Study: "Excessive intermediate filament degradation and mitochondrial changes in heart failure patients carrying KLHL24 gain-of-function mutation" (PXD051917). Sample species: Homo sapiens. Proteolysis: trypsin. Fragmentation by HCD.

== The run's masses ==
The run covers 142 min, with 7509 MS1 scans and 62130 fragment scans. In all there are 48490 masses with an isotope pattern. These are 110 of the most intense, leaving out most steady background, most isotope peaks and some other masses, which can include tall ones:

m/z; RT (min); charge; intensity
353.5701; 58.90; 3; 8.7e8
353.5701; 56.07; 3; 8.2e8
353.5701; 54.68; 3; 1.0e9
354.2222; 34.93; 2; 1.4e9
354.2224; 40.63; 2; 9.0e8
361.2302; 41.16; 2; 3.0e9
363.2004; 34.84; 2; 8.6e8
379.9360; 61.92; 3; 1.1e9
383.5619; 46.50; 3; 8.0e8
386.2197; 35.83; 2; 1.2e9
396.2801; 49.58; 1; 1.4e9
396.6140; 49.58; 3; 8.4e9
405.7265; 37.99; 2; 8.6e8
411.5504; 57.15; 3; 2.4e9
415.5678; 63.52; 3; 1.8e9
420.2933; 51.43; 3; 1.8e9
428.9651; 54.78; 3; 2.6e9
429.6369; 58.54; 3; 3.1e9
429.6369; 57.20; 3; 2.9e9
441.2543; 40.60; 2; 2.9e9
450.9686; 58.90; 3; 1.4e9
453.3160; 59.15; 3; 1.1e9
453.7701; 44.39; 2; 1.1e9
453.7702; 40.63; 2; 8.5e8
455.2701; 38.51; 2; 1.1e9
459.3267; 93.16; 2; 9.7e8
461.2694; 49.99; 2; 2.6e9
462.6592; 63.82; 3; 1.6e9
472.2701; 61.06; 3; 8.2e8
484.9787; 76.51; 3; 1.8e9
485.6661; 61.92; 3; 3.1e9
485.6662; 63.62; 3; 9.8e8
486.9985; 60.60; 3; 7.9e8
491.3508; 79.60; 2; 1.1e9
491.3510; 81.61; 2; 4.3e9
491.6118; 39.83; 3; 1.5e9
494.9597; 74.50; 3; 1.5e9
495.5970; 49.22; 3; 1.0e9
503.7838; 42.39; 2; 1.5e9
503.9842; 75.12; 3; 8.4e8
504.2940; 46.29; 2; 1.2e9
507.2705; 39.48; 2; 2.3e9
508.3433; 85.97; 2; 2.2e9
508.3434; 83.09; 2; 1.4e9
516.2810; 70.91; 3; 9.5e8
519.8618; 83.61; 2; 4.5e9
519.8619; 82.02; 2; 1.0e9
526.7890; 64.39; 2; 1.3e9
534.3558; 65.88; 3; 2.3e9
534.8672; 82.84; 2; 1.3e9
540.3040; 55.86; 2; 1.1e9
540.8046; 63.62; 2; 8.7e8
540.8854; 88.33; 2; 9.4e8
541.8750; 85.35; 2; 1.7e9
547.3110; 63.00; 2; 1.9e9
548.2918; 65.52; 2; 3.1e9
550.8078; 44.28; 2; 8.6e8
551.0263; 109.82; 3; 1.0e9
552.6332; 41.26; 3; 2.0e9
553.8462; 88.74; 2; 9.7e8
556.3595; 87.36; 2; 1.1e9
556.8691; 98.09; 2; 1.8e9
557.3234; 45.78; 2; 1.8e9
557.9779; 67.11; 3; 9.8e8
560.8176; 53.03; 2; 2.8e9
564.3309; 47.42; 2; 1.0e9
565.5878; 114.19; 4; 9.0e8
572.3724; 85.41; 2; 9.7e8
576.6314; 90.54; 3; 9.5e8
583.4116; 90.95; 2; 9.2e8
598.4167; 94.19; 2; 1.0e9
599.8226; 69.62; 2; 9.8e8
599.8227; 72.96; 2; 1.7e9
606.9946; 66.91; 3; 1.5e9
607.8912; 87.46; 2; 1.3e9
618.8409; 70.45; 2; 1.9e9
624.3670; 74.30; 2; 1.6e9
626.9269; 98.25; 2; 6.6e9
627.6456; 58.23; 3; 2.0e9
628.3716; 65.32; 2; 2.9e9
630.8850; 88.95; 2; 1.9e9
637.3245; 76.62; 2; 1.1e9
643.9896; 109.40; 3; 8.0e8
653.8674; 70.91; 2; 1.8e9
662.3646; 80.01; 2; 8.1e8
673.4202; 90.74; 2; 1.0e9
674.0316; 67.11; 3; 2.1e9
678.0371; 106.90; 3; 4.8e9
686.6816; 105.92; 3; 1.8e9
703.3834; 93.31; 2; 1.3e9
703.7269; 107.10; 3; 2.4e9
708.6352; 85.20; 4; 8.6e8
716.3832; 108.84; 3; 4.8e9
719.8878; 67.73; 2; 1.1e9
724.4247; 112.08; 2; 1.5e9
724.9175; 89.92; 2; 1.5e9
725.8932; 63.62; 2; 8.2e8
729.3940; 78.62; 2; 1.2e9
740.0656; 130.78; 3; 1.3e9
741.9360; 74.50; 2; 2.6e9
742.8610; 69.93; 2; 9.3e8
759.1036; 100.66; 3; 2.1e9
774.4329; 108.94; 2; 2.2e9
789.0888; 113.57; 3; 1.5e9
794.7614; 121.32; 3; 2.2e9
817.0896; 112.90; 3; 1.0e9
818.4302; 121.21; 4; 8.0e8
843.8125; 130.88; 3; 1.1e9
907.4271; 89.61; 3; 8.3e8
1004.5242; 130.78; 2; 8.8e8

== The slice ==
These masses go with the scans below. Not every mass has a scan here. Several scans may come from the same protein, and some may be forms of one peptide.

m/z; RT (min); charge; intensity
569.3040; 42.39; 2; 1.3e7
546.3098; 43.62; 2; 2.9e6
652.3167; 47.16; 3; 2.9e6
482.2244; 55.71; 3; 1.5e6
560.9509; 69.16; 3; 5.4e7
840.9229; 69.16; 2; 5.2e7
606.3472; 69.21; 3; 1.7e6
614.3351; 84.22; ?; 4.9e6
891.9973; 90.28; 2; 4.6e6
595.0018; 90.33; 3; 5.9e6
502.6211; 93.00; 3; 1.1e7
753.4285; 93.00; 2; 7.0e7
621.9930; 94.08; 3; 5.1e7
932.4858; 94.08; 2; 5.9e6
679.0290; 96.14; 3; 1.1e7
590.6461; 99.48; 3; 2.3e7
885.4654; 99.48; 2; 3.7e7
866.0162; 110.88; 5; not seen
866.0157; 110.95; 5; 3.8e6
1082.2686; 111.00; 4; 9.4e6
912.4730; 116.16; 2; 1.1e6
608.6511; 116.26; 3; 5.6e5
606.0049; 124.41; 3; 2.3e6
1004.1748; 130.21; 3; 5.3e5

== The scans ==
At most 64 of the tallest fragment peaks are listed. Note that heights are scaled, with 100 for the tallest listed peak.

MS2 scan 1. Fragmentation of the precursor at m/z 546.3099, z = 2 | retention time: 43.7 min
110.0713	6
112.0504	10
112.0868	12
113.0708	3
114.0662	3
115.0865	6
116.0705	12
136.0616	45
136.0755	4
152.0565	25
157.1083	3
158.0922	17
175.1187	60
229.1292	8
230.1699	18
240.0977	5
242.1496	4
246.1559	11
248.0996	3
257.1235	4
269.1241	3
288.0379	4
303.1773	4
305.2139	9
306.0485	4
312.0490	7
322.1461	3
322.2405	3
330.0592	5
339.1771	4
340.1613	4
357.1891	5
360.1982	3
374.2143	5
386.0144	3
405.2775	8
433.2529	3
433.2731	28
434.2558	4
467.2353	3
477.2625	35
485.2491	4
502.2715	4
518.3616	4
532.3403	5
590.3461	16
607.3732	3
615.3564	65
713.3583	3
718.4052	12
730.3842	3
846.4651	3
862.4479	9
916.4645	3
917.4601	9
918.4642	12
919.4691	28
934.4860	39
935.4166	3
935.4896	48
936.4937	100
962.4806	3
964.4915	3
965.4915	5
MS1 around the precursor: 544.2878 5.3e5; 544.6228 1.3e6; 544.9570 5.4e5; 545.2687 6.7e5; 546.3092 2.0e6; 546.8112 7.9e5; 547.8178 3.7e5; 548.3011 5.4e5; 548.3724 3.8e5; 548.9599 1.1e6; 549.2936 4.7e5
Match: [+304.2071]-GDIQQAR 99%
Peak assignments: 112.0868 immonium R-NH3, 157.1083 y1-H2O, 158.0922 y1-NH3, 175.1187 y1, 229.1292 y2-NH3, 246.1559 y2, 305.2139 tag ion, 357.1891 y3-NH3, 374.2143 y3, 477.2625 b2, 485.2491 y4-NH3, 502.2715 y4, 590.3461 b3, 615.3564 y5, 713.3583 y6-NH3, 718.4052 b4, 730.3842 y6, 846.4651 b5

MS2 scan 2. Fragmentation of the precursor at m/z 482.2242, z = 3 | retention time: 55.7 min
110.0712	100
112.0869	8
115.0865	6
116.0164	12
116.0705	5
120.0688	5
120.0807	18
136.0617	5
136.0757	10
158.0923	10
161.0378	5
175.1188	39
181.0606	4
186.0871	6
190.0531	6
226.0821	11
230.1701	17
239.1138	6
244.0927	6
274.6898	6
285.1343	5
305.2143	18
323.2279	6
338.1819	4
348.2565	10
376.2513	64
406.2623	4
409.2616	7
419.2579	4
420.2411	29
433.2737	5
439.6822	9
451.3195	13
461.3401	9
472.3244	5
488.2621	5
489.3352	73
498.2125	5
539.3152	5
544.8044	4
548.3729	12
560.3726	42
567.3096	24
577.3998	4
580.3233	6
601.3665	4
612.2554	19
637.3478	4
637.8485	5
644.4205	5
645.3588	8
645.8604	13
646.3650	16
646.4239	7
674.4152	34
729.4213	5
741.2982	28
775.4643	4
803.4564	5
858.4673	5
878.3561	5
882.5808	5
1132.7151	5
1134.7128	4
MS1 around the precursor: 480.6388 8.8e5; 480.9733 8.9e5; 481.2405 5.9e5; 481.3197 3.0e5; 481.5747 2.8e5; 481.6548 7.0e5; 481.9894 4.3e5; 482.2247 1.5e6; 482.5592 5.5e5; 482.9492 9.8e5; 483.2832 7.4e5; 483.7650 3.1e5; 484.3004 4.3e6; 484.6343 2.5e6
Match: [+304.2071]-N[+0.9840]FHENC[+57.0215]YR 98%
Peak assignments: 110.0712 immonium H, 112.0869 immonium R-NH3, 120.0807 immonium F, 136.0757 immonium Y, 158.0923 y1-NH3, 175.1188 y1, 305.2143 tag ion, 338.1819 y2, 420.2411 b1, 439.6822 y6++, 498.2125 y3, 539.3152 a2, 567.3096 b2, 612.2554 y4, 741.2982 y5, 878.3561 y6

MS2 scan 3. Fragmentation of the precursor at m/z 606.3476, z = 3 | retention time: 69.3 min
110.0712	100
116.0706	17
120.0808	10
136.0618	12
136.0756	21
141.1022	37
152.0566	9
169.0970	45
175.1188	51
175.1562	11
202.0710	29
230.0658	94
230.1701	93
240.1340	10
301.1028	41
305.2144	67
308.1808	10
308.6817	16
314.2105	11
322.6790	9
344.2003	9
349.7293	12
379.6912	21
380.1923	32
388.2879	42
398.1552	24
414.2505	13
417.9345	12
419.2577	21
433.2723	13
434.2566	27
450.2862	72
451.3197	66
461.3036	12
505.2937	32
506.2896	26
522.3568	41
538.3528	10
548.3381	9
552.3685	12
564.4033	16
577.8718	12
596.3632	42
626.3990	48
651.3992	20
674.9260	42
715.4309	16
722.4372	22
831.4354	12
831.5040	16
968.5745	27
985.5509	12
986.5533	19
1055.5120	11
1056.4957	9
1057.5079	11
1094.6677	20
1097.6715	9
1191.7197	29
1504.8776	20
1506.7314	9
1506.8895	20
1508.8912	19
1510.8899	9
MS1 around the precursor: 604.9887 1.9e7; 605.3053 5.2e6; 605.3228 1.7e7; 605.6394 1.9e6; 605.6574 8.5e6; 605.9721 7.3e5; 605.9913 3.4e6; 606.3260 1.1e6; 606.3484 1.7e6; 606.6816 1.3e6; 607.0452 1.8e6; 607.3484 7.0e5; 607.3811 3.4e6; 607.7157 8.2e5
Match: no peptide assigned

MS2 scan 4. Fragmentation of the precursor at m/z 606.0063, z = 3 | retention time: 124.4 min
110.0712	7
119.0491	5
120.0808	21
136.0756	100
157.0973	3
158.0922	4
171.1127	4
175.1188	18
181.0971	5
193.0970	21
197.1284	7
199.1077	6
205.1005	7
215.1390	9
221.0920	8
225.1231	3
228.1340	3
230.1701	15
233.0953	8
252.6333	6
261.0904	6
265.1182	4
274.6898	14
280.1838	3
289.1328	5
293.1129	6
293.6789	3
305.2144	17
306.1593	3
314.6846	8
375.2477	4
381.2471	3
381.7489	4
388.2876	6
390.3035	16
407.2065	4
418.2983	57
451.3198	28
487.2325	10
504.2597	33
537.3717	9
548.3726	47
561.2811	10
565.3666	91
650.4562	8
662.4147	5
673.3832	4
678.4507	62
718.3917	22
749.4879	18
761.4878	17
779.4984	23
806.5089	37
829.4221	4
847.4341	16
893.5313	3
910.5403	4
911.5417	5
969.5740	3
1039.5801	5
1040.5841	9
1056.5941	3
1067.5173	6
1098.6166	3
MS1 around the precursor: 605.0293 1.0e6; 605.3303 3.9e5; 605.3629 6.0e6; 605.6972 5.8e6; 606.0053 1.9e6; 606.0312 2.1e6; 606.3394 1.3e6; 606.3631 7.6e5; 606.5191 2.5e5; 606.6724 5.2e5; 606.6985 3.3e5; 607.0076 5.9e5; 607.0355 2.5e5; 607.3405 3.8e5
Match: [+304.2071]-LFLAGYELTPTMR 99%
Peak assignments: 120.0808 immonium F, 136.0756 immonium Y, 158.0922 y1-NH3, 171.1127 internal TP-CO, 175.1188 y1, 181.0971 internal TP-H2O, 193.0970 internal GY-CO, 197.1284 internal LT-H2O, 199.1077 internal TP, 205.1005 internal TM-CO, 215.1390 internal LT, 221.0920 internal GY, 233.0953 internal TM, 252.6333 y4++, 265.1182 internal YE-CO, 289.1328 y2-NH3, 293.1129 internal YE, 305.2144 tag ion, 306.1593 y2, 390.3035 a1, 407.2065 y3, 418.2983 b1, 487.2325 y4-NH3, 504.2597 y4, 537.3717 a2, 565.3666 b2, 650.4562 a3, 678.4507 b3, 718.3917 y6, 749.4879 b4, 806.5089 b5, 829.4221 y7-H2O, 847.4341 y7, 969.5740 b6, 1067.5173 y9, 1098.6166 b7
Probable second peptide in the scan: [+304.2071]-LFLTMEINPK[+304.2071] (3+), giving 451.3198 y1, 548.3726 y2, 662.4147 y3, 779.4984 b4, 910.5403 b5, 1039.5801 b6

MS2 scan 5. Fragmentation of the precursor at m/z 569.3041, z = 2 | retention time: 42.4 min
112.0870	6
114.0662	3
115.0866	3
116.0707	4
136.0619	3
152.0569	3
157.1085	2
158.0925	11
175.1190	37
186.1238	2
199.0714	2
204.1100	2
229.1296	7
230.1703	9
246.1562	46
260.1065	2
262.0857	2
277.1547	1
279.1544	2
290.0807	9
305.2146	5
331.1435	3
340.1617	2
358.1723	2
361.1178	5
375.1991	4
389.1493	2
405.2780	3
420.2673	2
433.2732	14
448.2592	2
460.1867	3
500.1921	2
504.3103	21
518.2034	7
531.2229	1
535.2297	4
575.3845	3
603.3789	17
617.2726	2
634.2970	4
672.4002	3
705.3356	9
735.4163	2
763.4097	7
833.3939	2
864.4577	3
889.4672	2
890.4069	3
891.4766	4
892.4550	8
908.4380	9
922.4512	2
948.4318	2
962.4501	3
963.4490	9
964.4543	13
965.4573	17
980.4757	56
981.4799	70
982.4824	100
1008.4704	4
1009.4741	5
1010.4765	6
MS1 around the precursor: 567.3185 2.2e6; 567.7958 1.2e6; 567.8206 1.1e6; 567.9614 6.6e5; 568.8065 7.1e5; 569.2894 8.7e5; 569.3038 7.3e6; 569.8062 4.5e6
Match: [+304.2071]-QAVC[+57.0215]EAR 99%
Peak assignments: 112.0870 immonium R-NH3, 157.1085 y1-H2O, 158.0925 y1-NH3, 175.1190 y1, 229.1296 y2-NH3, 246.1562 y2, 305.2146 tag ion, 331.1435 internal AVC[+57.0215], 358.1723 y3-NH3, 361.1178 internal C[+57.0215]EA, 375.1991 y3, 389.1493 internal VC[+57.0215]E, 405.2780 a1, 433.2732 b1, 460.1867 internal AVC[+57.0215]E, 504.3103 b2, 518.2034 y4-NH3, 535.2297 y4, 575.3845 a3, 603.3789 b3, 617.2726 y5-NH3, 634.2970 y5, 705.3356 y6, 735.4163 a4, 763.4097 b4, 864.4577 a5, 892.4550 b5

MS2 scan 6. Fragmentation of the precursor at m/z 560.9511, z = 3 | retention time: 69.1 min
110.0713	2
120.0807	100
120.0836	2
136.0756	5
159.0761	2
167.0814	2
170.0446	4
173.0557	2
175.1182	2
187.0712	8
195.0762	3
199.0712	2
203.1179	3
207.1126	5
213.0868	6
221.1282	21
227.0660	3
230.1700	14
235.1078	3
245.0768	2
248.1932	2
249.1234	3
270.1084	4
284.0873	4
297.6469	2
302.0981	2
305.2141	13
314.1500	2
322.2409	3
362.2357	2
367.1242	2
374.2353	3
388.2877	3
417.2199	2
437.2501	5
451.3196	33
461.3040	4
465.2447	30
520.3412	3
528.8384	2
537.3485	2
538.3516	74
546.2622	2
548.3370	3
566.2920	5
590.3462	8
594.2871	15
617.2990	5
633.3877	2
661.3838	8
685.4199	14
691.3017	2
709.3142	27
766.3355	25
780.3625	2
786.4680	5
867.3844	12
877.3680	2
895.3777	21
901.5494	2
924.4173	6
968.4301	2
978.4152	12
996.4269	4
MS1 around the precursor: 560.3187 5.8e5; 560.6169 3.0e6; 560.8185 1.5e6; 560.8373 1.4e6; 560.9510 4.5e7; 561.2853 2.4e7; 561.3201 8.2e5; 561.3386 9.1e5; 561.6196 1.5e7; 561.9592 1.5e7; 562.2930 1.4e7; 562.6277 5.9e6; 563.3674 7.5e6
Match: [+304.2071]-C[+57.0215]EDGETFSK[+304.2071] 99%
Peak assignments: 120.0807 immonium F, 159.0761 internal GE-CO, 173.0557 internal DG, 187.0712 internal GE, 207.1126 internal FS-CO, 221.1282 internal TF-CO, 227.0660 internal ED-H2O, 235.1078 internal FS, 245.0768 internal ED, 249.1234 internal TF, 284.0873 internal EDG-H2O, 302.0981 internal EDG, 305.2141 tag ion, 437.2501 a1, 451.3196 y1, 465.2447 b1, 520.3412 y2-H2O, 538.3516 y2, 566.2920 a2, 594.2871 b2, 685.4199 y3, 691.3017 b3-H2O, 709.3142 b3, 766.3355 b4, 786.4680 y4, 867.3844 a5, 877.3680 b5-H2O, 895.3777 b5, 968.4301 a6, 978.4152 b6-H2O, 996.4269 b6

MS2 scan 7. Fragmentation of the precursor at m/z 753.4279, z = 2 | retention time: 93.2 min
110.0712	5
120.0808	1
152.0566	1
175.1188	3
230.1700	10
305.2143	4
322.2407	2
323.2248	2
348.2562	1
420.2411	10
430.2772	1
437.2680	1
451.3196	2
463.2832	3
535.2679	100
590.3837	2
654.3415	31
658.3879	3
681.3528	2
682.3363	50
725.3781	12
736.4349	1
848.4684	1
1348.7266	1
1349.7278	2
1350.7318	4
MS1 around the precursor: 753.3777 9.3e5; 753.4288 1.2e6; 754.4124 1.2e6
Match: [+304.2071]-ESIVDVEGVVR 90%
Peak assignments: 175.1188 y1, 305.2143 tag ion, 430.2772 y4, 658.3879 y6, 848.4684 b5

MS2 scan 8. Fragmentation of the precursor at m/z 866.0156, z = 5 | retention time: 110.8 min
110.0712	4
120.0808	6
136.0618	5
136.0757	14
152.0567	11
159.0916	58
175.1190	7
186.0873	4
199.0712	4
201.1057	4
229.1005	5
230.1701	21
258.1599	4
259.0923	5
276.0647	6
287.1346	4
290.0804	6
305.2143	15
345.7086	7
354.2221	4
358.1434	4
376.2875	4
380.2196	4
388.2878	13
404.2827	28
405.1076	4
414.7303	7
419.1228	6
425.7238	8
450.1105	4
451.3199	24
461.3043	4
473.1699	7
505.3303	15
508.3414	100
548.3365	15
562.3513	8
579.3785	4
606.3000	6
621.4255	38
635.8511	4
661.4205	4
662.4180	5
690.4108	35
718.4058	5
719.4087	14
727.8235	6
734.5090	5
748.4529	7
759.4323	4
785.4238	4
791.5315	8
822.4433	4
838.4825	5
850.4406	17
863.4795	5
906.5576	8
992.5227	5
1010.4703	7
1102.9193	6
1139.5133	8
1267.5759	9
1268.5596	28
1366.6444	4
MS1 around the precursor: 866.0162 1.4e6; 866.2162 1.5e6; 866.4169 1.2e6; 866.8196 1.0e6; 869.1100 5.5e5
Match: [+304.2071]-VTGQC[+57.0215]C[+57.0215]EEWVC[+57.0215]DEDSIK[+304.2071]DPMEDQDGLLGK[+304.2071] 99%
Peak assignments: 159.0916 immonium W, 186.0873 internal GQ, 201.1057 internal PM-CO, 229.1005 internal PM, 259.0923 internal EE, 276.0647 internal C[+57.0215]D, 287.1346 internal TGQ, 290.0804 internal C[+57.0215]E, 305.2143 tag ion, 358.1434 internal PME, 376.2875 a1, 404.2827 b1, 405.1076 internal C[+57.0215]DE, 419.1228 internal C[+57.0215]EE, 450.1105 internal C[+57.0215]C[+57.0215]E, 451.3199 y1, 473.1699 internal DPME, 505.3303 b2, 508.3414 y2, 548.3365 internal K[+304.2071]D, 562.3513 b3, 621.4255 y3, 661.4205 internal IK[+304.2071]D, 662.4180 a4, 690.4108 b4, 734.5090 y4, 748.4529 internal DSIK[+304.2071], 791.5315 y5, 822.4433 a5, 850.4406 b5, 906.5576 y6, 1010.4703 b6, 1139.5133 b7, 1268.5596 b8

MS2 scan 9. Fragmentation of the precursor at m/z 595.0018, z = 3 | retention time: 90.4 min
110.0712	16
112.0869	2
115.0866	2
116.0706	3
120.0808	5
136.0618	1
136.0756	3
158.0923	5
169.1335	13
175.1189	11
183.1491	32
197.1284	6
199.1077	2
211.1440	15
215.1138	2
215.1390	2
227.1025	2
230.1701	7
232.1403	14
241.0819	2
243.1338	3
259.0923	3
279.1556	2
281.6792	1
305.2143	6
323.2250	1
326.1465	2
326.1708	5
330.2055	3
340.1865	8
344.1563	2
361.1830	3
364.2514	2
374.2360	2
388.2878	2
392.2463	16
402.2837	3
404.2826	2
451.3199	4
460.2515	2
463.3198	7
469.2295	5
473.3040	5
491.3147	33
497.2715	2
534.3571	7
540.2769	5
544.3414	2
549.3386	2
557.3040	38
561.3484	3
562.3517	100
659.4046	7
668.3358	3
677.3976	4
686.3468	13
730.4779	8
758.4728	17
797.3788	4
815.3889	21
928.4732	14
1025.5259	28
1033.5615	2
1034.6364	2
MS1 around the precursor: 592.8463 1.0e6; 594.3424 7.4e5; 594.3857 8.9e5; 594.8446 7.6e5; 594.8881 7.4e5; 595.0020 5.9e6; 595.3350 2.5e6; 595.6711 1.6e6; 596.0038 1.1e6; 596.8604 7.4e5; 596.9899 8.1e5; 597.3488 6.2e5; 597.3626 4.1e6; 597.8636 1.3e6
Match: [+304.2071]-SVAPVPLEEPVEGR 99%
Peak assignments: 112.0869 immonium R-NH3, 158.0923 y1-NH3, 169.1335 internal PV-CO, 175.1189 y1, 183.1491 internal PL-CO, 197.1284 internal PV, 199.1077 internal EP-CO, 211.1440 internal PL, 215.1138 y2-NH3, 215.1390 internal LE-CO, 227.1025 internal EP, 232.1403 y2, 241.0819 internal EE-H2O, 243.1338 internal LE, 259.0923 internal EE, 279.1556 y5++, 305.2143 tag ion, 326.1708 internal EPV, 340.1865 internal PLE, 344.1563 y3-NH3, 361.1830 y3, 364.2514 a1, 392.2463 b1, 460.2515 y4, 463.3198 a2, 469.2295 internal PLEE, 473.3040 b2-H2O, 491.3147 b2, 534.3571 a3, 540.2769 y5-NH3, 544.3414 b3-H2O, 557.3040 y5, 562.3517 b3, 659.4046 b4, 668.3358 y6-H2O, 686.3468 y6, 730.4779 a5, 758.4728 b5, 797.3788 y7-H2O, 815.3889 y7, 928.4732 y8, 1025.5259 y9

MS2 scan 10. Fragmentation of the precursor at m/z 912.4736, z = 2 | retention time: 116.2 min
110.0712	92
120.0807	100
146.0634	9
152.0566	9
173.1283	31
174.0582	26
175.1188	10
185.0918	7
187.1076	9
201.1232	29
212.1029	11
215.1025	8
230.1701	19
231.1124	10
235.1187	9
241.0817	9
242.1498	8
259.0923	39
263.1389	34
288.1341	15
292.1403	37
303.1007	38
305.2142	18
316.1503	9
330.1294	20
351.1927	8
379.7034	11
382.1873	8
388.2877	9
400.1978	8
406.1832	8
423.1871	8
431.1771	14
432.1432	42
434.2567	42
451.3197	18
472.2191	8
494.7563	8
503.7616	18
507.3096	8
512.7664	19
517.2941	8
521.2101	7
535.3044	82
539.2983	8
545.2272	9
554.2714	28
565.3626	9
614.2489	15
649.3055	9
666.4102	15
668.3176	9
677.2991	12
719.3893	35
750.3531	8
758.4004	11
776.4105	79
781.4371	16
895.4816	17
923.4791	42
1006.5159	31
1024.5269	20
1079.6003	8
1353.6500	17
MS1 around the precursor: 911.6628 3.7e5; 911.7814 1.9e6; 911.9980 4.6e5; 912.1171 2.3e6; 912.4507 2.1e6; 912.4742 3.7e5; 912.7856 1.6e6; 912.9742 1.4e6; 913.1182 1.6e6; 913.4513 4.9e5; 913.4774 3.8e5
Match: [+42.0106]-MEEISLANLDTNK[+304.2071] 98%
Peak assignments: 146.0634 a1, 174.0582 b1, 303.1007 b2, 305.2142 tag ion, 432.1432 b3, 451.3197 y1, 545.2272 b4, 565.3626 y2, 614.2489 b5-H2O, 666.4102 y3, 781.4371 y4, 1079.6003 y7

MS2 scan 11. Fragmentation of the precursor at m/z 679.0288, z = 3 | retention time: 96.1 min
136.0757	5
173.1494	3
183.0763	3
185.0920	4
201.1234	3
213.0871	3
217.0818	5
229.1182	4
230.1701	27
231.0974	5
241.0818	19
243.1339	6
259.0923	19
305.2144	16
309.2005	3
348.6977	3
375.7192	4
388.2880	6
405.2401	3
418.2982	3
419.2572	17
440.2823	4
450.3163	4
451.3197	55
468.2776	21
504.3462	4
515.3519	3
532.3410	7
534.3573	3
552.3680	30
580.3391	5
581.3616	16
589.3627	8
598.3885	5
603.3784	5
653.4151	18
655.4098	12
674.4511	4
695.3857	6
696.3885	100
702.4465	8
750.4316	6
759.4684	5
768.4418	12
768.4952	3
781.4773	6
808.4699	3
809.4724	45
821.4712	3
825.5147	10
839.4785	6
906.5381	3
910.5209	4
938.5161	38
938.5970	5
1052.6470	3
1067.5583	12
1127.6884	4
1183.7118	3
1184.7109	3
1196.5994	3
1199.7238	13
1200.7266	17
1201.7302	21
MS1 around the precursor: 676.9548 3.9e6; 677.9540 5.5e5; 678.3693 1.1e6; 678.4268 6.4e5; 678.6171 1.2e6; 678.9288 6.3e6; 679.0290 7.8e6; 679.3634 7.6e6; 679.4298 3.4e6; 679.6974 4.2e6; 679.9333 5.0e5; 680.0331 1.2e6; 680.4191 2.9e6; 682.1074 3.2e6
Match: [+304.2071]-YLDLEEEADTTK[+304.2071] 99%
Peak assignments: 136.0757 immonium Y, 201.1234 internal LD-CO, 217.0818 internal DT, 229.1182 internal LD, 231.0974 internal EE-CO, 241.0818 internal EE-H2O, 243.1339 internal LE, 259.0923 internal EE, 305.2144 tag ion, 375.7192 y4-H2O++, 440.2823 a1, 451.3197 y1, 468.2776 b1, 534.3573 y2-H2O, 552.3680 y2, 581.3616 b2, 653.4151 y3, 696.3885 b3, 750.4316 y4-H2O, 768.4418 y4, 781.4773 a4, 809.4724 b4, 821.4712 y5-H2O, 839.4785 y5, 910.5209 a5, 938.5161 b5, 1067.5583 b6, 1196.5994 b7

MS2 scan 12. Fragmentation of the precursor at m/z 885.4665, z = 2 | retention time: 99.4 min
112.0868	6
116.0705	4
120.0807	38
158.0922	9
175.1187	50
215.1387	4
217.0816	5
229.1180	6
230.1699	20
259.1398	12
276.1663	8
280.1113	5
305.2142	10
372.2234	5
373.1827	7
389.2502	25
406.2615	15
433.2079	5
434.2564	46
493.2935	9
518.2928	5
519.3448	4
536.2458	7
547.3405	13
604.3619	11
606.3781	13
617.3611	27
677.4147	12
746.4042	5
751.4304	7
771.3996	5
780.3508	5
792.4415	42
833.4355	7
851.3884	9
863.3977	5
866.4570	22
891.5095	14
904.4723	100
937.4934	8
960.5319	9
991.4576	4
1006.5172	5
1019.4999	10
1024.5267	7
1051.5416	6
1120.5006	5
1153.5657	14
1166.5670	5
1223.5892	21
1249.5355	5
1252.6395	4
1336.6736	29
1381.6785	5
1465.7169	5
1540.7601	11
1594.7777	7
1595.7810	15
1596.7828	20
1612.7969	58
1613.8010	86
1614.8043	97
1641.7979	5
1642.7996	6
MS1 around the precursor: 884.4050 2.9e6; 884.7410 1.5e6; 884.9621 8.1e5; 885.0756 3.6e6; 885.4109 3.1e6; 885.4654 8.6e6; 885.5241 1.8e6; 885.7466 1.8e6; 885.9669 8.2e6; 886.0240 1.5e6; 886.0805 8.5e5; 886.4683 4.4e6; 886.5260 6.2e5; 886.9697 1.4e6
Match: [+304.2071]-ELGFDASEVELTR 99%
Peak assignments: 112.0868 immonium R-NH3, 120.0807 immonium F, 158.0922 y1-NH3, 175.1187 y1, 215.1387 internal LT, 217.0816 internal SE, 229.1180 internal EV, 259.1398 y2-NH3, 276.1663 y2, 305.2142 tag ion, 372.2234 y3-NH3, 389.2502 y3, 406.2615 a1, 433.2079 internal LGFD, 434.2564 b1, 518.2928 y4, 519.3448 a2, 547.3405 b2, 604.3619 b3, 617.3611 y5, 746.4042 y6, 751.4304 b4, 833.4355 y7, 866.4570 b5, 904.4723 y8, 937.4934 b6, 1006.5172 b7-H2O, 1019.4999 y9, 1024.5267 b7, 1153.5657 b8, 1166.5670 y10, 1223.5892 y11, 1252.6395 b9, 1336.6736 y12, 1381.6785 b10

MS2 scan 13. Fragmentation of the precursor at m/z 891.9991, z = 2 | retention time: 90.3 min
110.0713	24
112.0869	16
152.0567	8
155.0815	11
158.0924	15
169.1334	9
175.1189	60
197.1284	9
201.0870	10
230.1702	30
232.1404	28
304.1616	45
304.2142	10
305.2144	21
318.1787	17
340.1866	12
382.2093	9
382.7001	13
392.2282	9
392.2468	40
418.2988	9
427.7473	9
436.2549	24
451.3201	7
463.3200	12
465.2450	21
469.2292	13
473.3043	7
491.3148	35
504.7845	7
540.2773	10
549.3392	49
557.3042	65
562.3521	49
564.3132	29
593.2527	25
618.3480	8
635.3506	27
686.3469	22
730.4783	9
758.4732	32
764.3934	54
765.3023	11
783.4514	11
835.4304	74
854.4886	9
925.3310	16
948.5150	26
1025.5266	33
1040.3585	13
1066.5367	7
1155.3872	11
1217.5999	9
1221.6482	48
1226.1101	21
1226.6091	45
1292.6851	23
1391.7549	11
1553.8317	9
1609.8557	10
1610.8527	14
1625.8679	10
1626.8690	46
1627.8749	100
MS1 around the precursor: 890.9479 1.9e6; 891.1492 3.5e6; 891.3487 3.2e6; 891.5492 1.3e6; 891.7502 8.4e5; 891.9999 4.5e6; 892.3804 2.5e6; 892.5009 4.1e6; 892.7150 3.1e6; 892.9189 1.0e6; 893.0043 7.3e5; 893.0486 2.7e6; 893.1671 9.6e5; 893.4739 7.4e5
The same neutral mass as scan 9, in a different charge state and at about the same time. Recurring here: scan 9's b2, b3, b5, y1, y2, y5, y6 and y9.
Match: [+304.2071]-SVAPVPLEEPVEGR 99%
Peak assignments: 112.0869 immonium R-NH3, 158.0924 y1-NH3, 175.1189 y1, 232.1404 y2, 305.2144 tag ion, 340.1866 internal PLE, 392.2468 b1, 463.3200 a2, 469.2292 internal PLEE, 473.3043 b2-H2O, 491.3148 b2, 540.2773 y5-NH3, 557.3042 y5, 562.3521 b3, 686.3469 y6, 730.4783 a5, 758.4732 b5, 1025.5266 y9, 1221.6482 y11, 1292.6851 y12, 1391.7549 y13
Probable second peptide in the scan: [+304.2071]-C[+57.0215]VAEALLC[+57.0215]NGQDDC[+57.0215]GDSSDER (3+), giving 304.1616 y2, 564.3132 b2, 593.2527 y5, 635.3506 b3, 764.3934 b4, 765.3023 y7, 835.4304 b5, 925.3310 y8, 948.5150 b6, 1040.3585 y9, 1155.3872 y10

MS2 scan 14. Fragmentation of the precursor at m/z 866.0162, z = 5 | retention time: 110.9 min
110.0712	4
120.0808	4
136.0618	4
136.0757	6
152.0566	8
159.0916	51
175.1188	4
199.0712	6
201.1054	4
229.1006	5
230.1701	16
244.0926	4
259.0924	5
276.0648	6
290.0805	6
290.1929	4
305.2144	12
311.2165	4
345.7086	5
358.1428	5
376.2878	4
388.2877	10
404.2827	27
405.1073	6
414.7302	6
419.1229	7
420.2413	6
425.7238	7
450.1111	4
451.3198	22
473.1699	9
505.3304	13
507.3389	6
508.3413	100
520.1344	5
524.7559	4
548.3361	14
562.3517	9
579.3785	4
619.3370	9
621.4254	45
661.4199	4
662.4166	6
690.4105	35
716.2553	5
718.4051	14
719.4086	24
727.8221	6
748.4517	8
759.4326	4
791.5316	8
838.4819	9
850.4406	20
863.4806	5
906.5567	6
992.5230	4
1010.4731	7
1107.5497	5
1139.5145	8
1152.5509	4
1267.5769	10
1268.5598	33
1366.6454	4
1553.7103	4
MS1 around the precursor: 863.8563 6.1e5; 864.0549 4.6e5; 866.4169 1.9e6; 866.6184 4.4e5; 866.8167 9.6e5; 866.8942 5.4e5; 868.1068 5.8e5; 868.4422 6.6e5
Same precursor as scan 8 and at about the same time. The peaks in common include scan 8's b6, b7, b8, y1, y2, y3, y5 and y6.
Match: [+304.2071]-VTGQC[+57.0215]C[+57.0215]EEWVC[+57.0215]DEDSIK[+304.2071]DPMEDQDGLLGK[+304.2071] 99%
Peak assignments: 159.0916 immonium W, 201.1054 internal PM-CO, 229.1006 internal PM, 244.0926 internal DQ, 259.0924 internal EE, 276.0648 internal C[+57.0215]D, 290.0805 internal C[+57.0215]E, 305.2144 tag ion, 311.2165 y3++, 358.1428 internal PME, 376.2878 a1, 404.2827 b1, 405.1073 internal C[+57.0215]DE, 419.1229 internal C[+57.0215]EE, 450.1111 internal C[+57.0215]C[+57.0215]E, 451.3198 y1, 473.1699 internal DPME, 505.3304 b2, 508.3413 y2, 520.1344 internal C[+57.0215]DED, 548.3361 internal K[+304.2071]D, 562.3517 b3, 621.4254 y3, 661.4199 internal IK[+304.2071]D, 662.4166 a4, 690.4105 b4, 716.2553 internal PMEDQD, 748.4517 internal DSIK[+304.2071], 791.5316 y5, 850.4406 b5, 906.5567 y6, 1010.4731 b6, 1139.5145 b7, 1268.5598 b8, 1553.7103 b10

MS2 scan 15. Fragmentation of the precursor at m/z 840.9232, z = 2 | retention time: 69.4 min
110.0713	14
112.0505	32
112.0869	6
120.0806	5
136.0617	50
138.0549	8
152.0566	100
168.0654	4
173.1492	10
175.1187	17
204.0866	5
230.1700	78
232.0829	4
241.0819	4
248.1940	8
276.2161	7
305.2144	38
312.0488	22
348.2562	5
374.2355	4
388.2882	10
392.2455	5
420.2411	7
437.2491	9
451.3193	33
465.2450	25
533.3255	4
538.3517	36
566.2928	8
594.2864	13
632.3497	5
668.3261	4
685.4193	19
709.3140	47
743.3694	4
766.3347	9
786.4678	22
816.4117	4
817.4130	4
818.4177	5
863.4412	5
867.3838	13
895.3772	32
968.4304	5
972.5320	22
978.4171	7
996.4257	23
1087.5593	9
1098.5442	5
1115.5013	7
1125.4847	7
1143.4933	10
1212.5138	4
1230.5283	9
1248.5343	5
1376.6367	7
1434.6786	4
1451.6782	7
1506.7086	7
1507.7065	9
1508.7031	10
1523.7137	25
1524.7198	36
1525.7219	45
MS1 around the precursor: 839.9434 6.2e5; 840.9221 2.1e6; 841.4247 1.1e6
Same neutral mass as scan 6, in a different charge state and at about the same time. Recurring here: that scan's b3, b4, b5, b6, y1, y2, y3 and y4.
Match: [+304.2071]-C[+57.0215]EDGETFSK[+304.2071] 99%
Peak assignments: 120.0806 immonium F, 305.2144 tag ion, 437.2491 a1, 451.3193 y1, 465.2450 b1, 538.3517 y2, 566.2928 a2, 594.2864 b2, 685.4193 y3, 709.3140 b3, 766.3347 b4, 786.4678 y4, 867.3838 a5, 895.3772 b5, 968.4304 a6, 972.5320 y6, 978.4171 b6-H2O, 996.4257 b6, 1087.5593 y7, 1115.5013 a7, 1125.4847 b7-H2O, 1143.4933 b7, 1212.5138 b8-H2O, 1230.5283 b8

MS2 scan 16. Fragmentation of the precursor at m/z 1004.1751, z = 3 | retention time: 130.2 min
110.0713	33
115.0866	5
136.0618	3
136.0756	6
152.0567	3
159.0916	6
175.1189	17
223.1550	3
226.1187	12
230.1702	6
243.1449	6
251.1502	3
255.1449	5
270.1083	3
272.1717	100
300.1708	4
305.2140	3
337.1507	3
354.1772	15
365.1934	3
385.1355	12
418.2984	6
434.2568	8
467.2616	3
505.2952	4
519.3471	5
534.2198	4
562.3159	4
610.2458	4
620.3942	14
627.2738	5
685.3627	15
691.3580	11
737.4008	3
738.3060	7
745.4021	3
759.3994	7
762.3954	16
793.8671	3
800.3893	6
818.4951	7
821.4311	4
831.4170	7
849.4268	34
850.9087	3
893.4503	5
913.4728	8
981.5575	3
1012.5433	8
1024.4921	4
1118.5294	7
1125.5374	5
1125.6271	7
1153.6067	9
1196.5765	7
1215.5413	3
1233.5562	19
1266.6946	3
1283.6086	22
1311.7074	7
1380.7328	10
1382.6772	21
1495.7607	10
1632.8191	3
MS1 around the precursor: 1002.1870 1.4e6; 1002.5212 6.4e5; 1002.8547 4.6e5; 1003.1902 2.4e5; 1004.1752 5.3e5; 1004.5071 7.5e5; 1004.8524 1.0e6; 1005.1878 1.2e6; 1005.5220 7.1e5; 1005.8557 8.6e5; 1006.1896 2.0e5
Match: [+304.2071]-EAGEASPGDDPQQLWLVLDGIQDPR 99%
Peak assignments: 159.0916 immonium W, 175.1189 y1, 226.1187 internal PQ, 255.1449 y2-NH3, 270.1083 internal PGD, 272.1717 y2, 300.1708 internal LW, 305.2140 tag ion, 354.1772 internal PQQ, 385.1355 internal PGDD, 434.2568 b1, 467.2616 internal PQQL, 505.2952 b2, 562.3159 b3, 610.2458 internal PGDDPQ, 685.3627 y6, 691.3580 b4, 762.3954 b5, 800.3893 y7, 821.4311 a6, 831.4170 b6-H2O, 849.4268 b6, 913.4728 y8, 1012.5433 y9, 1118.5294 b9, 1125.6271 y10, 1215.5413 b10-H2O, 1233.5562 b10, 1311.7074 y11
Probable second peptide in the scan: [+304.2071]-LTTPTYGDLNHLVSATMSGVTTC[+57.0215]LR (3+), giving 519.3471 b2, 620.3942 b3, 818.4951 b5, 893.4503 y8, 981.5575 b6, 1024.4921 y9, 1125.5374 y10, 1153.6067 b8, 1196.5765 y11, 1266.6946 b9, 1283.6086 y12, 1380.7328 b10, 1382.6772 y13, 1495.7607 y14, 1632.8191 y15

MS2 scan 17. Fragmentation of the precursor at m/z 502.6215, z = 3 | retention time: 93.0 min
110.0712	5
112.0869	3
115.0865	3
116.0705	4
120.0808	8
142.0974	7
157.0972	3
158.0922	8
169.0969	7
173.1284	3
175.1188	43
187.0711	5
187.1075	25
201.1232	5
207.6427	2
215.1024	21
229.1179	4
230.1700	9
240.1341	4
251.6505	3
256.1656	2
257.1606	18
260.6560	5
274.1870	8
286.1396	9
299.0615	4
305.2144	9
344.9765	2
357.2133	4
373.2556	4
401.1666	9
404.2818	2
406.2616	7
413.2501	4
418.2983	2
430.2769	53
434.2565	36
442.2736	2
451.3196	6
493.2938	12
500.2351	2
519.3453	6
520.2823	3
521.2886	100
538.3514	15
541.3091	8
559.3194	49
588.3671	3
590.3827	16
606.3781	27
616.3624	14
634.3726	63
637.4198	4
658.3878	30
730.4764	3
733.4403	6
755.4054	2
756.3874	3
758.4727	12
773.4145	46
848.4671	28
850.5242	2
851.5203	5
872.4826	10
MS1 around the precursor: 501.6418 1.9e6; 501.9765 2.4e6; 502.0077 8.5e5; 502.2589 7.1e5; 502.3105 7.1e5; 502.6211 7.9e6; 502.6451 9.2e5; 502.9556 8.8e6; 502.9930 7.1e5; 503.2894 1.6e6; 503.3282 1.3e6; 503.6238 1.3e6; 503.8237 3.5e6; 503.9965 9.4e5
The same neutral mass as scan 7, at another charge and at about the same time. Recurring here: scan 7's b5, y1, y4 and y6.
Match: [+304.2071]-ESIVDVEGVVR 99%
Peak assignments: 112.0869 immonium R-NH3, 157.0972 internal GV, 158.0922 y1-NH3, 173.1284 internal SI-CO, 175.1188 y1, 187.0711 internal EG, 187.1075 internal VD-CO, 201.1232 internal SI, 215.1024 internal VD, 229.1179 internal VE, 256.1656 internal GVV, 257.1606 y2-NH3, 274.1870 y2, 286.1396 internal VEG, 305.2144 tag ion, 373.2556 y3, 401.1666 internal DVEG, 406.2616 a1, 413.2501 y4-NH3, 430.2769 y4, 434.2565 b1, 521.2886 b2, 541.3091 y5-H2O, 559.3194 y5, 606.3781 a3, 616.3624 b3-H2O, 634.3726 b3, 658.3878 y6, 733.4403 b4, 755.4054 y7-H2O, 756.3874 y7-NH3, 773.4145 y7, 848.4671 b5, 872.4826 y8

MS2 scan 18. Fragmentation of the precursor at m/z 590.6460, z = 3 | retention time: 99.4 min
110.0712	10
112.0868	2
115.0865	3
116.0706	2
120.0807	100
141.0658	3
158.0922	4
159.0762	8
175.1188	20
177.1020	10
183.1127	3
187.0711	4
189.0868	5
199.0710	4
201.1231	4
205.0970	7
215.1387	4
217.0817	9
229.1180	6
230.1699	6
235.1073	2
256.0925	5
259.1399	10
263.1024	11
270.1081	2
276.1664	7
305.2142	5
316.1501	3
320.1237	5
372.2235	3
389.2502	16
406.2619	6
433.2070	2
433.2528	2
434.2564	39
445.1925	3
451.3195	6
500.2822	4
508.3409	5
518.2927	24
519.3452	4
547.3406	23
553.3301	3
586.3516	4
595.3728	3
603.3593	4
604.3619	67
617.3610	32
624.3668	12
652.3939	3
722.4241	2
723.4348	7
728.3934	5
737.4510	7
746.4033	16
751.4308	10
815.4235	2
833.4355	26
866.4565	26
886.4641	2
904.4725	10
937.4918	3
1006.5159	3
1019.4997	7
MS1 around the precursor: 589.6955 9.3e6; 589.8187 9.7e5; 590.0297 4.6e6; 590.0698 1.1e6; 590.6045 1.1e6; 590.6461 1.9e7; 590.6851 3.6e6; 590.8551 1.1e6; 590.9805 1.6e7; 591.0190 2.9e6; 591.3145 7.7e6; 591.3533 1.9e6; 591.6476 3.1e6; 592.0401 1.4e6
Same neutral mass as scan 12, at another charge and at about the same time. The peaks in common include scan 12's y2, y3, y4, y5, y6, y7, y8 and y9.
Match: [+304.2071]-ELGFDASEVELTR 99%
Peak assignments: 112.0868 immonium R-NH3, 120.0807 immonium F, 141.0658 internal AS-H2O, 158.0922 y1-NH3, 159.0762 internal AS, 175.1188 y1, 177.1020 internal GF-CO, 187.0711 internal DA, 189.0868 internal SE-CO, 199.0710 internal SE-H2O, 201.1231 internal EV-CO, 205.0970 internal GF, 215.1387 internal LT, 217.0817 internal SE, 229.1180 internal EV, 235.1073 internal FD-CO, 259.1399 y2-NH3, 263.1024 internal FD, 276.1664 y2, 305.2142 tag ion, 316.1501 internal SEV, 320.1237 internal GFD, 372.2235 y3-NH3, 389.2502 y3, 406.2619 a1, 433.2070 internal LGFD, 434.2564 b1, 445.1925 internal SEVE, 500.2822 y4-H2O, 518.2927 y4, 519.3452 a2, 547.3406 b2, 586.3516 b3-H2O, 604.3619 b3, 617.3610 y5, 723.4348 a4, 728.3934 y6-H2O, 746.4033 y6, 751.4308 b4, 815.4235 y7-H2O, 833.4355 y7, 866.4565 b5, 886.4641 y8-H2O, 904.4725 y8, 937.4918 b6, 1006.5159 b7-H2O, 1019.4997 y9
Probable second peptide in the scan: [+304.2071]-FTAIIGPNGSGK[+304.2071] (3+), giving 451.3195 y1, 508.3409 y2, 553.3301 b2, 595.3728 y3, 624.3668 b3, 652.3939 y4, 737.4510 b4

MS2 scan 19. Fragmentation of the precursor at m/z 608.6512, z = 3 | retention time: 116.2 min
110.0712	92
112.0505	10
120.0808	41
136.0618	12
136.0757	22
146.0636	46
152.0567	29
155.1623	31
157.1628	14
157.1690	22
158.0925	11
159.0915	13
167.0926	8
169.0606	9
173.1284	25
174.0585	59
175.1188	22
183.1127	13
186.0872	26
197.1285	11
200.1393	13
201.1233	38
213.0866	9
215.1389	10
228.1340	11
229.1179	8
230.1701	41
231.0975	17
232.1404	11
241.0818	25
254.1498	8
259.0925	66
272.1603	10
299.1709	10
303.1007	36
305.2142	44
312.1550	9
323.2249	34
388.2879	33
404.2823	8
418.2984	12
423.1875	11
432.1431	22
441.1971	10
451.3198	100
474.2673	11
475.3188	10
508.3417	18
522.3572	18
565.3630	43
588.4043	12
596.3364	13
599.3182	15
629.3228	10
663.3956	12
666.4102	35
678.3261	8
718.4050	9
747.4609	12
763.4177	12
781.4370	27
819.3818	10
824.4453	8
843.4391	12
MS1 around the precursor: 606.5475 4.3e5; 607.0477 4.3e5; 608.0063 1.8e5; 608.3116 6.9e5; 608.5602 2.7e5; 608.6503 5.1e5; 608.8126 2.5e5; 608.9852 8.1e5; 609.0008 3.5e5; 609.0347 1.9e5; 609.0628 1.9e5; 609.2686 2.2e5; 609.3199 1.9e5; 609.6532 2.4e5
The same neutral mass as scan 10, in a different charge state and at about the same time. The peaks in common include that scan's b1, b2, b3, y1, y2, y3 and y4.
Match: [+42.0106]-MEEISLANLDTNK[+304.2071] 99%
Peak assignments: 146.0636 a1, 174.0585 b1, 254.1498 internal SLA-H2O, 272.1603 internal SLA, 299.1709 internal LAN, 303.1007 b2, 305.2142 tag ion, 432.1431 b3, 451.3198 y1, 565.3630 y2, 666.4102 y3, 781.4370 y4

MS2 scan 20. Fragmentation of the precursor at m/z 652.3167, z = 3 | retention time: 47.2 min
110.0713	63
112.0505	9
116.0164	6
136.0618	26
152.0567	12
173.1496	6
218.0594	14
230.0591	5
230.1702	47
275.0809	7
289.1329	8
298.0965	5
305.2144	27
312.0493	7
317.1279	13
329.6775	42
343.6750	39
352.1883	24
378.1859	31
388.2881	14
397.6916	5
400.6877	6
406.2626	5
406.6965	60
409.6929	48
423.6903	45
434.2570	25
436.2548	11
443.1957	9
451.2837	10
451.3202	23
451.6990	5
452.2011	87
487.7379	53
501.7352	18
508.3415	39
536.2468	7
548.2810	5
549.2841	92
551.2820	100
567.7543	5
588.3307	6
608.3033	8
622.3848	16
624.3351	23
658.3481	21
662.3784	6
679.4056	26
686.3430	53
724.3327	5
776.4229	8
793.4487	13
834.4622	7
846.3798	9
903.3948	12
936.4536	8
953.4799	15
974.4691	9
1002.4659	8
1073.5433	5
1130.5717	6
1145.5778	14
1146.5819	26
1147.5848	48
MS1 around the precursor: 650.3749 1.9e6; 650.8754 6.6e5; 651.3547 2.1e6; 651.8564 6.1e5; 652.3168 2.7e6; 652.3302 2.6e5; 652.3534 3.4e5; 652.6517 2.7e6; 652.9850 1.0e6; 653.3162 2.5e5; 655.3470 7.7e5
Match: [+304.2071]-EDHC[+57.0215]GVC[+57.0215]NGNGK[+304.2071] 99%
Peak assignments: 110.0713 immonium H, 218.0594 internal C[+57.0215]G, 275.0809 internal C[+57.0215]N, 298.0965 internal HC[+57.0215], 305.2144 tag ion, 317.1279 internal C[+57.0215]GV, 343.6750 b3++, 406.2626 a1, 423.6903 b4++, 434.2570 b1, 443.1957 b5-H2O++, 451.3202 y1, 452.2011 b5++, 501.7352 b6++, 508.3415 y2, 549.2841 b2, 622.3848 y3, 658.3481 a3, 662.3784 y4-NH3, 679.4056 y4, 686.3430 b3, 776.4229 y5-NH3, 793.4487 y5, 846.3798 b4, 903.3948 b5, 936.4536 y6-NH3, 953.4799 y6, 974.4691 a6, 1002.4659 b6

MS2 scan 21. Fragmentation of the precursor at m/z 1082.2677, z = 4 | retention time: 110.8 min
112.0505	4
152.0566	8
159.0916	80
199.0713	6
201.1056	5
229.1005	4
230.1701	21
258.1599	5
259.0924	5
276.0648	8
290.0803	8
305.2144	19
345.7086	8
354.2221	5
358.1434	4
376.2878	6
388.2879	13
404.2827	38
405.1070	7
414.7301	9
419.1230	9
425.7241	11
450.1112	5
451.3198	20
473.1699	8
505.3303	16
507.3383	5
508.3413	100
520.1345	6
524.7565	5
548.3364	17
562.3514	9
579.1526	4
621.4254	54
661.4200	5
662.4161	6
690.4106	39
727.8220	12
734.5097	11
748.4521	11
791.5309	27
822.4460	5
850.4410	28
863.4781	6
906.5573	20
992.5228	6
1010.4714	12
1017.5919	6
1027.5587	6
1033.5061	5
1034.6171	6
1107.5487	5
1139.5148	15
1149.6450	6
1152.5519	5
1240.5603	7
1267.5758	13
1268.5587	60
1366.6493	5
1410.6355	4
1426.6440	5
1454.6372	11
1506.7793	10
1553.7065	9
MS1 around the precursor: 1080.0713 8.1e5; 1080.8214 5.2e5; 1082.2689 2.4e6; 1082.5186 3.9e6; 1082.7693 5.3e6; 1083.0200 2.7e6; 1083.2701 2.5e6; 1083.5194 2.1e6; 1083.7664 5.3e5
Same neutral mass as scan 8, in a different charge state and at about the same time. Shared peaks include scan 8's b7, b8, y1, y2, y3, y4, y5 and y6.
Match: [+304.2071]-VTGQC[+57.0215]C[+57.0215]EEWVC[+57.0215]DEDSIK[+304.2071]DPMEDQDGLLGK[+304.2071] 99%
Peak assignments: 159.0916 immonium W, 201.1056 internal PM-CO, 229.1005 internal PM, 259.0924 internal EE, 276.0648 internal C[+57.0215]D, 290.0803 internal C[+57.0215]E, 305.2144 tag ion, 358.1434 internal PME, 376.2878 a1, 404.2827 b1, 405.1070 internal C[+57.0215]DE, 419.1230 internal C[+57.0215]EE, 450.1112 internal C[+57.0215]C[+57.0215]E, 451.3198 y1, 473.1699 internal DPME, 505.3303 b2, 508.3413 y2, 520.1345 internal C[+57.0215]DED, 548.3364 internal K[+304.2071]D, 562.3514 b3, 579.1526 internal C[+57.0215]C[+57.0215]EE, 621.4254 y3, 661.4200 internal IK[+304.2071]D, 662.4161 a4, 690.4106 b4, 734.5097 y4, 748.4521 internal DSIK[+304.2071], 791.5309 y5, 822.4460 a5, 850.4410 b5, 906.5573 y6, 1010.4714 b6, 1017.5919 y7-NH3, 1027.5587 y13++, 1034.6171 y7, 1139.5148 b7, 1149.6450 y8, 1240.5603 a8, 1268.5587 b8, 1410.6355 b18++, 1426.6440 a9, 1454.6372 b9, 1506.7793 y11, 1553.7065 b10

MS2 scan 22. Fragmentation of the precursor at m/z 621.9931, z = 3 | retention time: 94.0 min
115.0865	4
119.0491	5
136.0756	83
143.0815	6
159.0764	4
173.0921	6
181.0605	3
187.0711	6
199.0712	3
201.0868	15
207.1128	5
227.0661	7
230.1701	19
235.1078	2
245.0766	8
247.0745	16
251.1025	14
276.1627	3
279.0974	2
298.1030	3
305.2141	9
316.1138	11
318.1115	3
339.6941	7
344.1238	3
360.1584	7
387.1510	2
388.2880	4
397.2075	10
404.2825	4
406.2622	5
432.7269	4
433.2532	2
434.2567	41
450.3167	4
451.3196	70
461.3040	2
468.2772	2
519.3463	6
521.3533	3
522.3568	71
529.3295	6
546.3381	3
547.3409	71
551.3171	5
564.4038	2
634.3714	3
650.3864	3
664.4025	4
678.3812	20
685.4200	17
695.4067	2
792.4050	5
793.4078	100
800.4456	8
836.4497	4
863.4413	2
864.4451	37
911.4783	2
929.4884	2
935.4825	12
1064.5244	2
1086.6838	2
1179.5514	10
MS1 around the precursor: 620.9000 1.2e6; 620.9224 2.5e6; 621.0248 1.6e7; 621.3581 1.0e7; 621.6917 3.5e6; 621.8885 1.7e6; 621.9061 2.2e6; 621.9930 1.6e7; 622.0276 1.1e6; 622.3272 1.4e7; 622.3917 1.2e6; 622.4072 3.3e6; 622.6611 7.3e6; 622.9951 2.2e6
Match: [+304.2071]-EIMDAAEDYAK[+304.2071] 99%
Peak assignments: 115.0865 internal AA-CO, 136.0756 immonium Y, 143.0815 internal AA, 159.0764 internal DA-CO, 173.0921 internal AE-CO, 187.0711 internal DA, 201.0868 internal AE, 207.1128 internal YA-CO, 227.0661 internal ED-H2O, 235.1078 internal YA, 245.0766 internal ED, 247.0745 internal MD, 251.1025 internal DY-CO, 279.0974 internal DY, 298.1030 internal AED-H2O, 305.2141 tag ion, 316.1138 internal AED, 318.1115 internal MDA, 360.1584 internal IMD, 387.1510 internal DAAE, 406.2622 a1, 434.2567 b1, 451.3196 y1, 519.3463 a2, 522.3568 y2, 529.3295 b2-H2O, 547.3409 b2, 650.3864 a3, 678.3812 b3, 685.4200 y3, 793.4078 b4, 800.4456 y4, 836.4497 a5, 864.4451 b5, 911.4783 y5-H2O, 929.4884 y5, 935.4825 b6, 1064.5244 b7, 1179.5514 b8

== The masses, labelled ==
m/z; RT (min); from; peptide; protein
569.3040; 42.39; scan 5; [+304.2071]-QAVC[+57.0215]EAR; FBLIM1
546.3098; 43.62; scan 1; [+304.2071]-GDIQQAR; BAG5
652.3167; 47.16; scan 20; [+304.2071]-EDHC[+57.0215]GVC[+57.0215]NGNGK[+304.2071]; ADAMTS19
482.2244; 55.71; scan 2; [+304.2071]-N[+0.9840]FHENC[+57.0215]YR; FBLIM1
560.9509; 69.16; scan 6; [+304.2071]-C[+57.0215]EDGETFSK[+304.2071]; CCN1
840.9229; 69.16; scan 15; [+304.2071]-C[+57.0215]EDGETFSK[+304.2071]; CCN1
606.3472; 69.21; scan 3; unlabelled; -
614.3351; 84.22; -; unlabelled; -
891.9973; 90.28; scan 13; [+304.2071]-SVAPVPLEEPVEGR; ADAMTS19
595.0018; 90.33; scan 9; [+304.2071]-SVAPVPLEEPVEGR; ADAMTS19
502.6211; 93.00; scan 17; [+304.2071]-ESIVDVEGVVR; DARS1
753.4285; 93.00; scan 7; [+304.2071]-ESIVDVEGVVR; DARS1
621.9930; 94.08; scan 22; [+304.2071]-EIMDAAEDYAK[+304.2071]; DARS1
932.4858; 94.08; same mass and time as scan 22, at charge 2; [+304.2071]-EIMDAAEDYAK[+304.2071]; DARS1
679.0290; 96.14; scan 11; [+304.2071]-YLDLEEEADTTK[+304.2071]; BAG5
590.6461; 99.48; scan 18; [+304.2071]-ELGFDASEVELTR; CCN1
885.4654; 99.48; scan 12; [+304.2071]-ELGFDASEVELTR; CCN1
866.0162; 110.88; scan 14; [+304.2071]-VTGQC[+57.0215]C[+57.0215]EEWVC[+57.0215]DEDSIK[+304.2071]DPMEDQDGLLGK[+304.2071]; CCN1
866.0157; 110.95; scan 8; [+304.2071]-VTGQC[+57.0215]C[+57.0215]EEWVC[+57.0215]DEDSIK[+304.2071]DPMEDQDGLLGK[+304.2071]; CCN1
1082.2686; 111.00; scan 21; [+304.2071]-VTGQC[+57.0215]C[+57.0215]EEWVC[+57.0215]DEDSIK[+304.2071]DPMEDQDGLLGK[+304.2071]; CCN1
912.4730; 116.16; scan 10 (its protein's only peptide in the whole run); [+42.0106]-MEEISLANLDTNK[+304.2071]; ATXN7L3B (rests on one peptide)
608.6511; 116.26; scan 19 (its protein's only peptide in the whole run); [+42.0106]-MEEISLANLDTNK[+304.2071]; ATXN7L3B (rests on one peptide)
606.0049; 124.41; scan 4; [+304.2071]-LFLAGYELTPTMR; VPS26B
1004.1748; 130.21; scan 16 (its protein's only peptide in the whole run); [+304.2071]-EAGEASPGDDPQQLWLVLDGIQDPR; MRM1 (rests on one peptide)

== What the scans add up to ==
- Scans 1 and 11: 2 peptides of BAG family molecular chaperone regulator 5 (BAG5, Q9UL15). These scans cover residues 62-68 and 255-266 of its 447 residues.
- Scans 2 and 5: 2 peptides of Filamin-binding LIM protein 1 (FBLIM1, Q8WUP2). These scans cover residues 32-38 and 327-334 of its 373 residues.
- Scans 6, 8, 12, 14, 15, 18 and 21: 3 peptides of CCN family member 1 (CCN1, O00622). These scans cover residues 153-194 and 337-345 of its 381 residues.
- Scans 7, 17 and 22: 2 peptides of Aspartate--tRNA ligase, cytoplasmic (DARS1, P14868). These scans cover residues 16-26 and 111-121 of its 501 residues.
- Scans 9, 13 and 20: 2 peptides of A disintegrin and metalloproteinase with thrombospondin motifs 19 (ADAMTS19, Q8TE59). These scans cover residues 91-104 and 782-793 of its 1213 residues.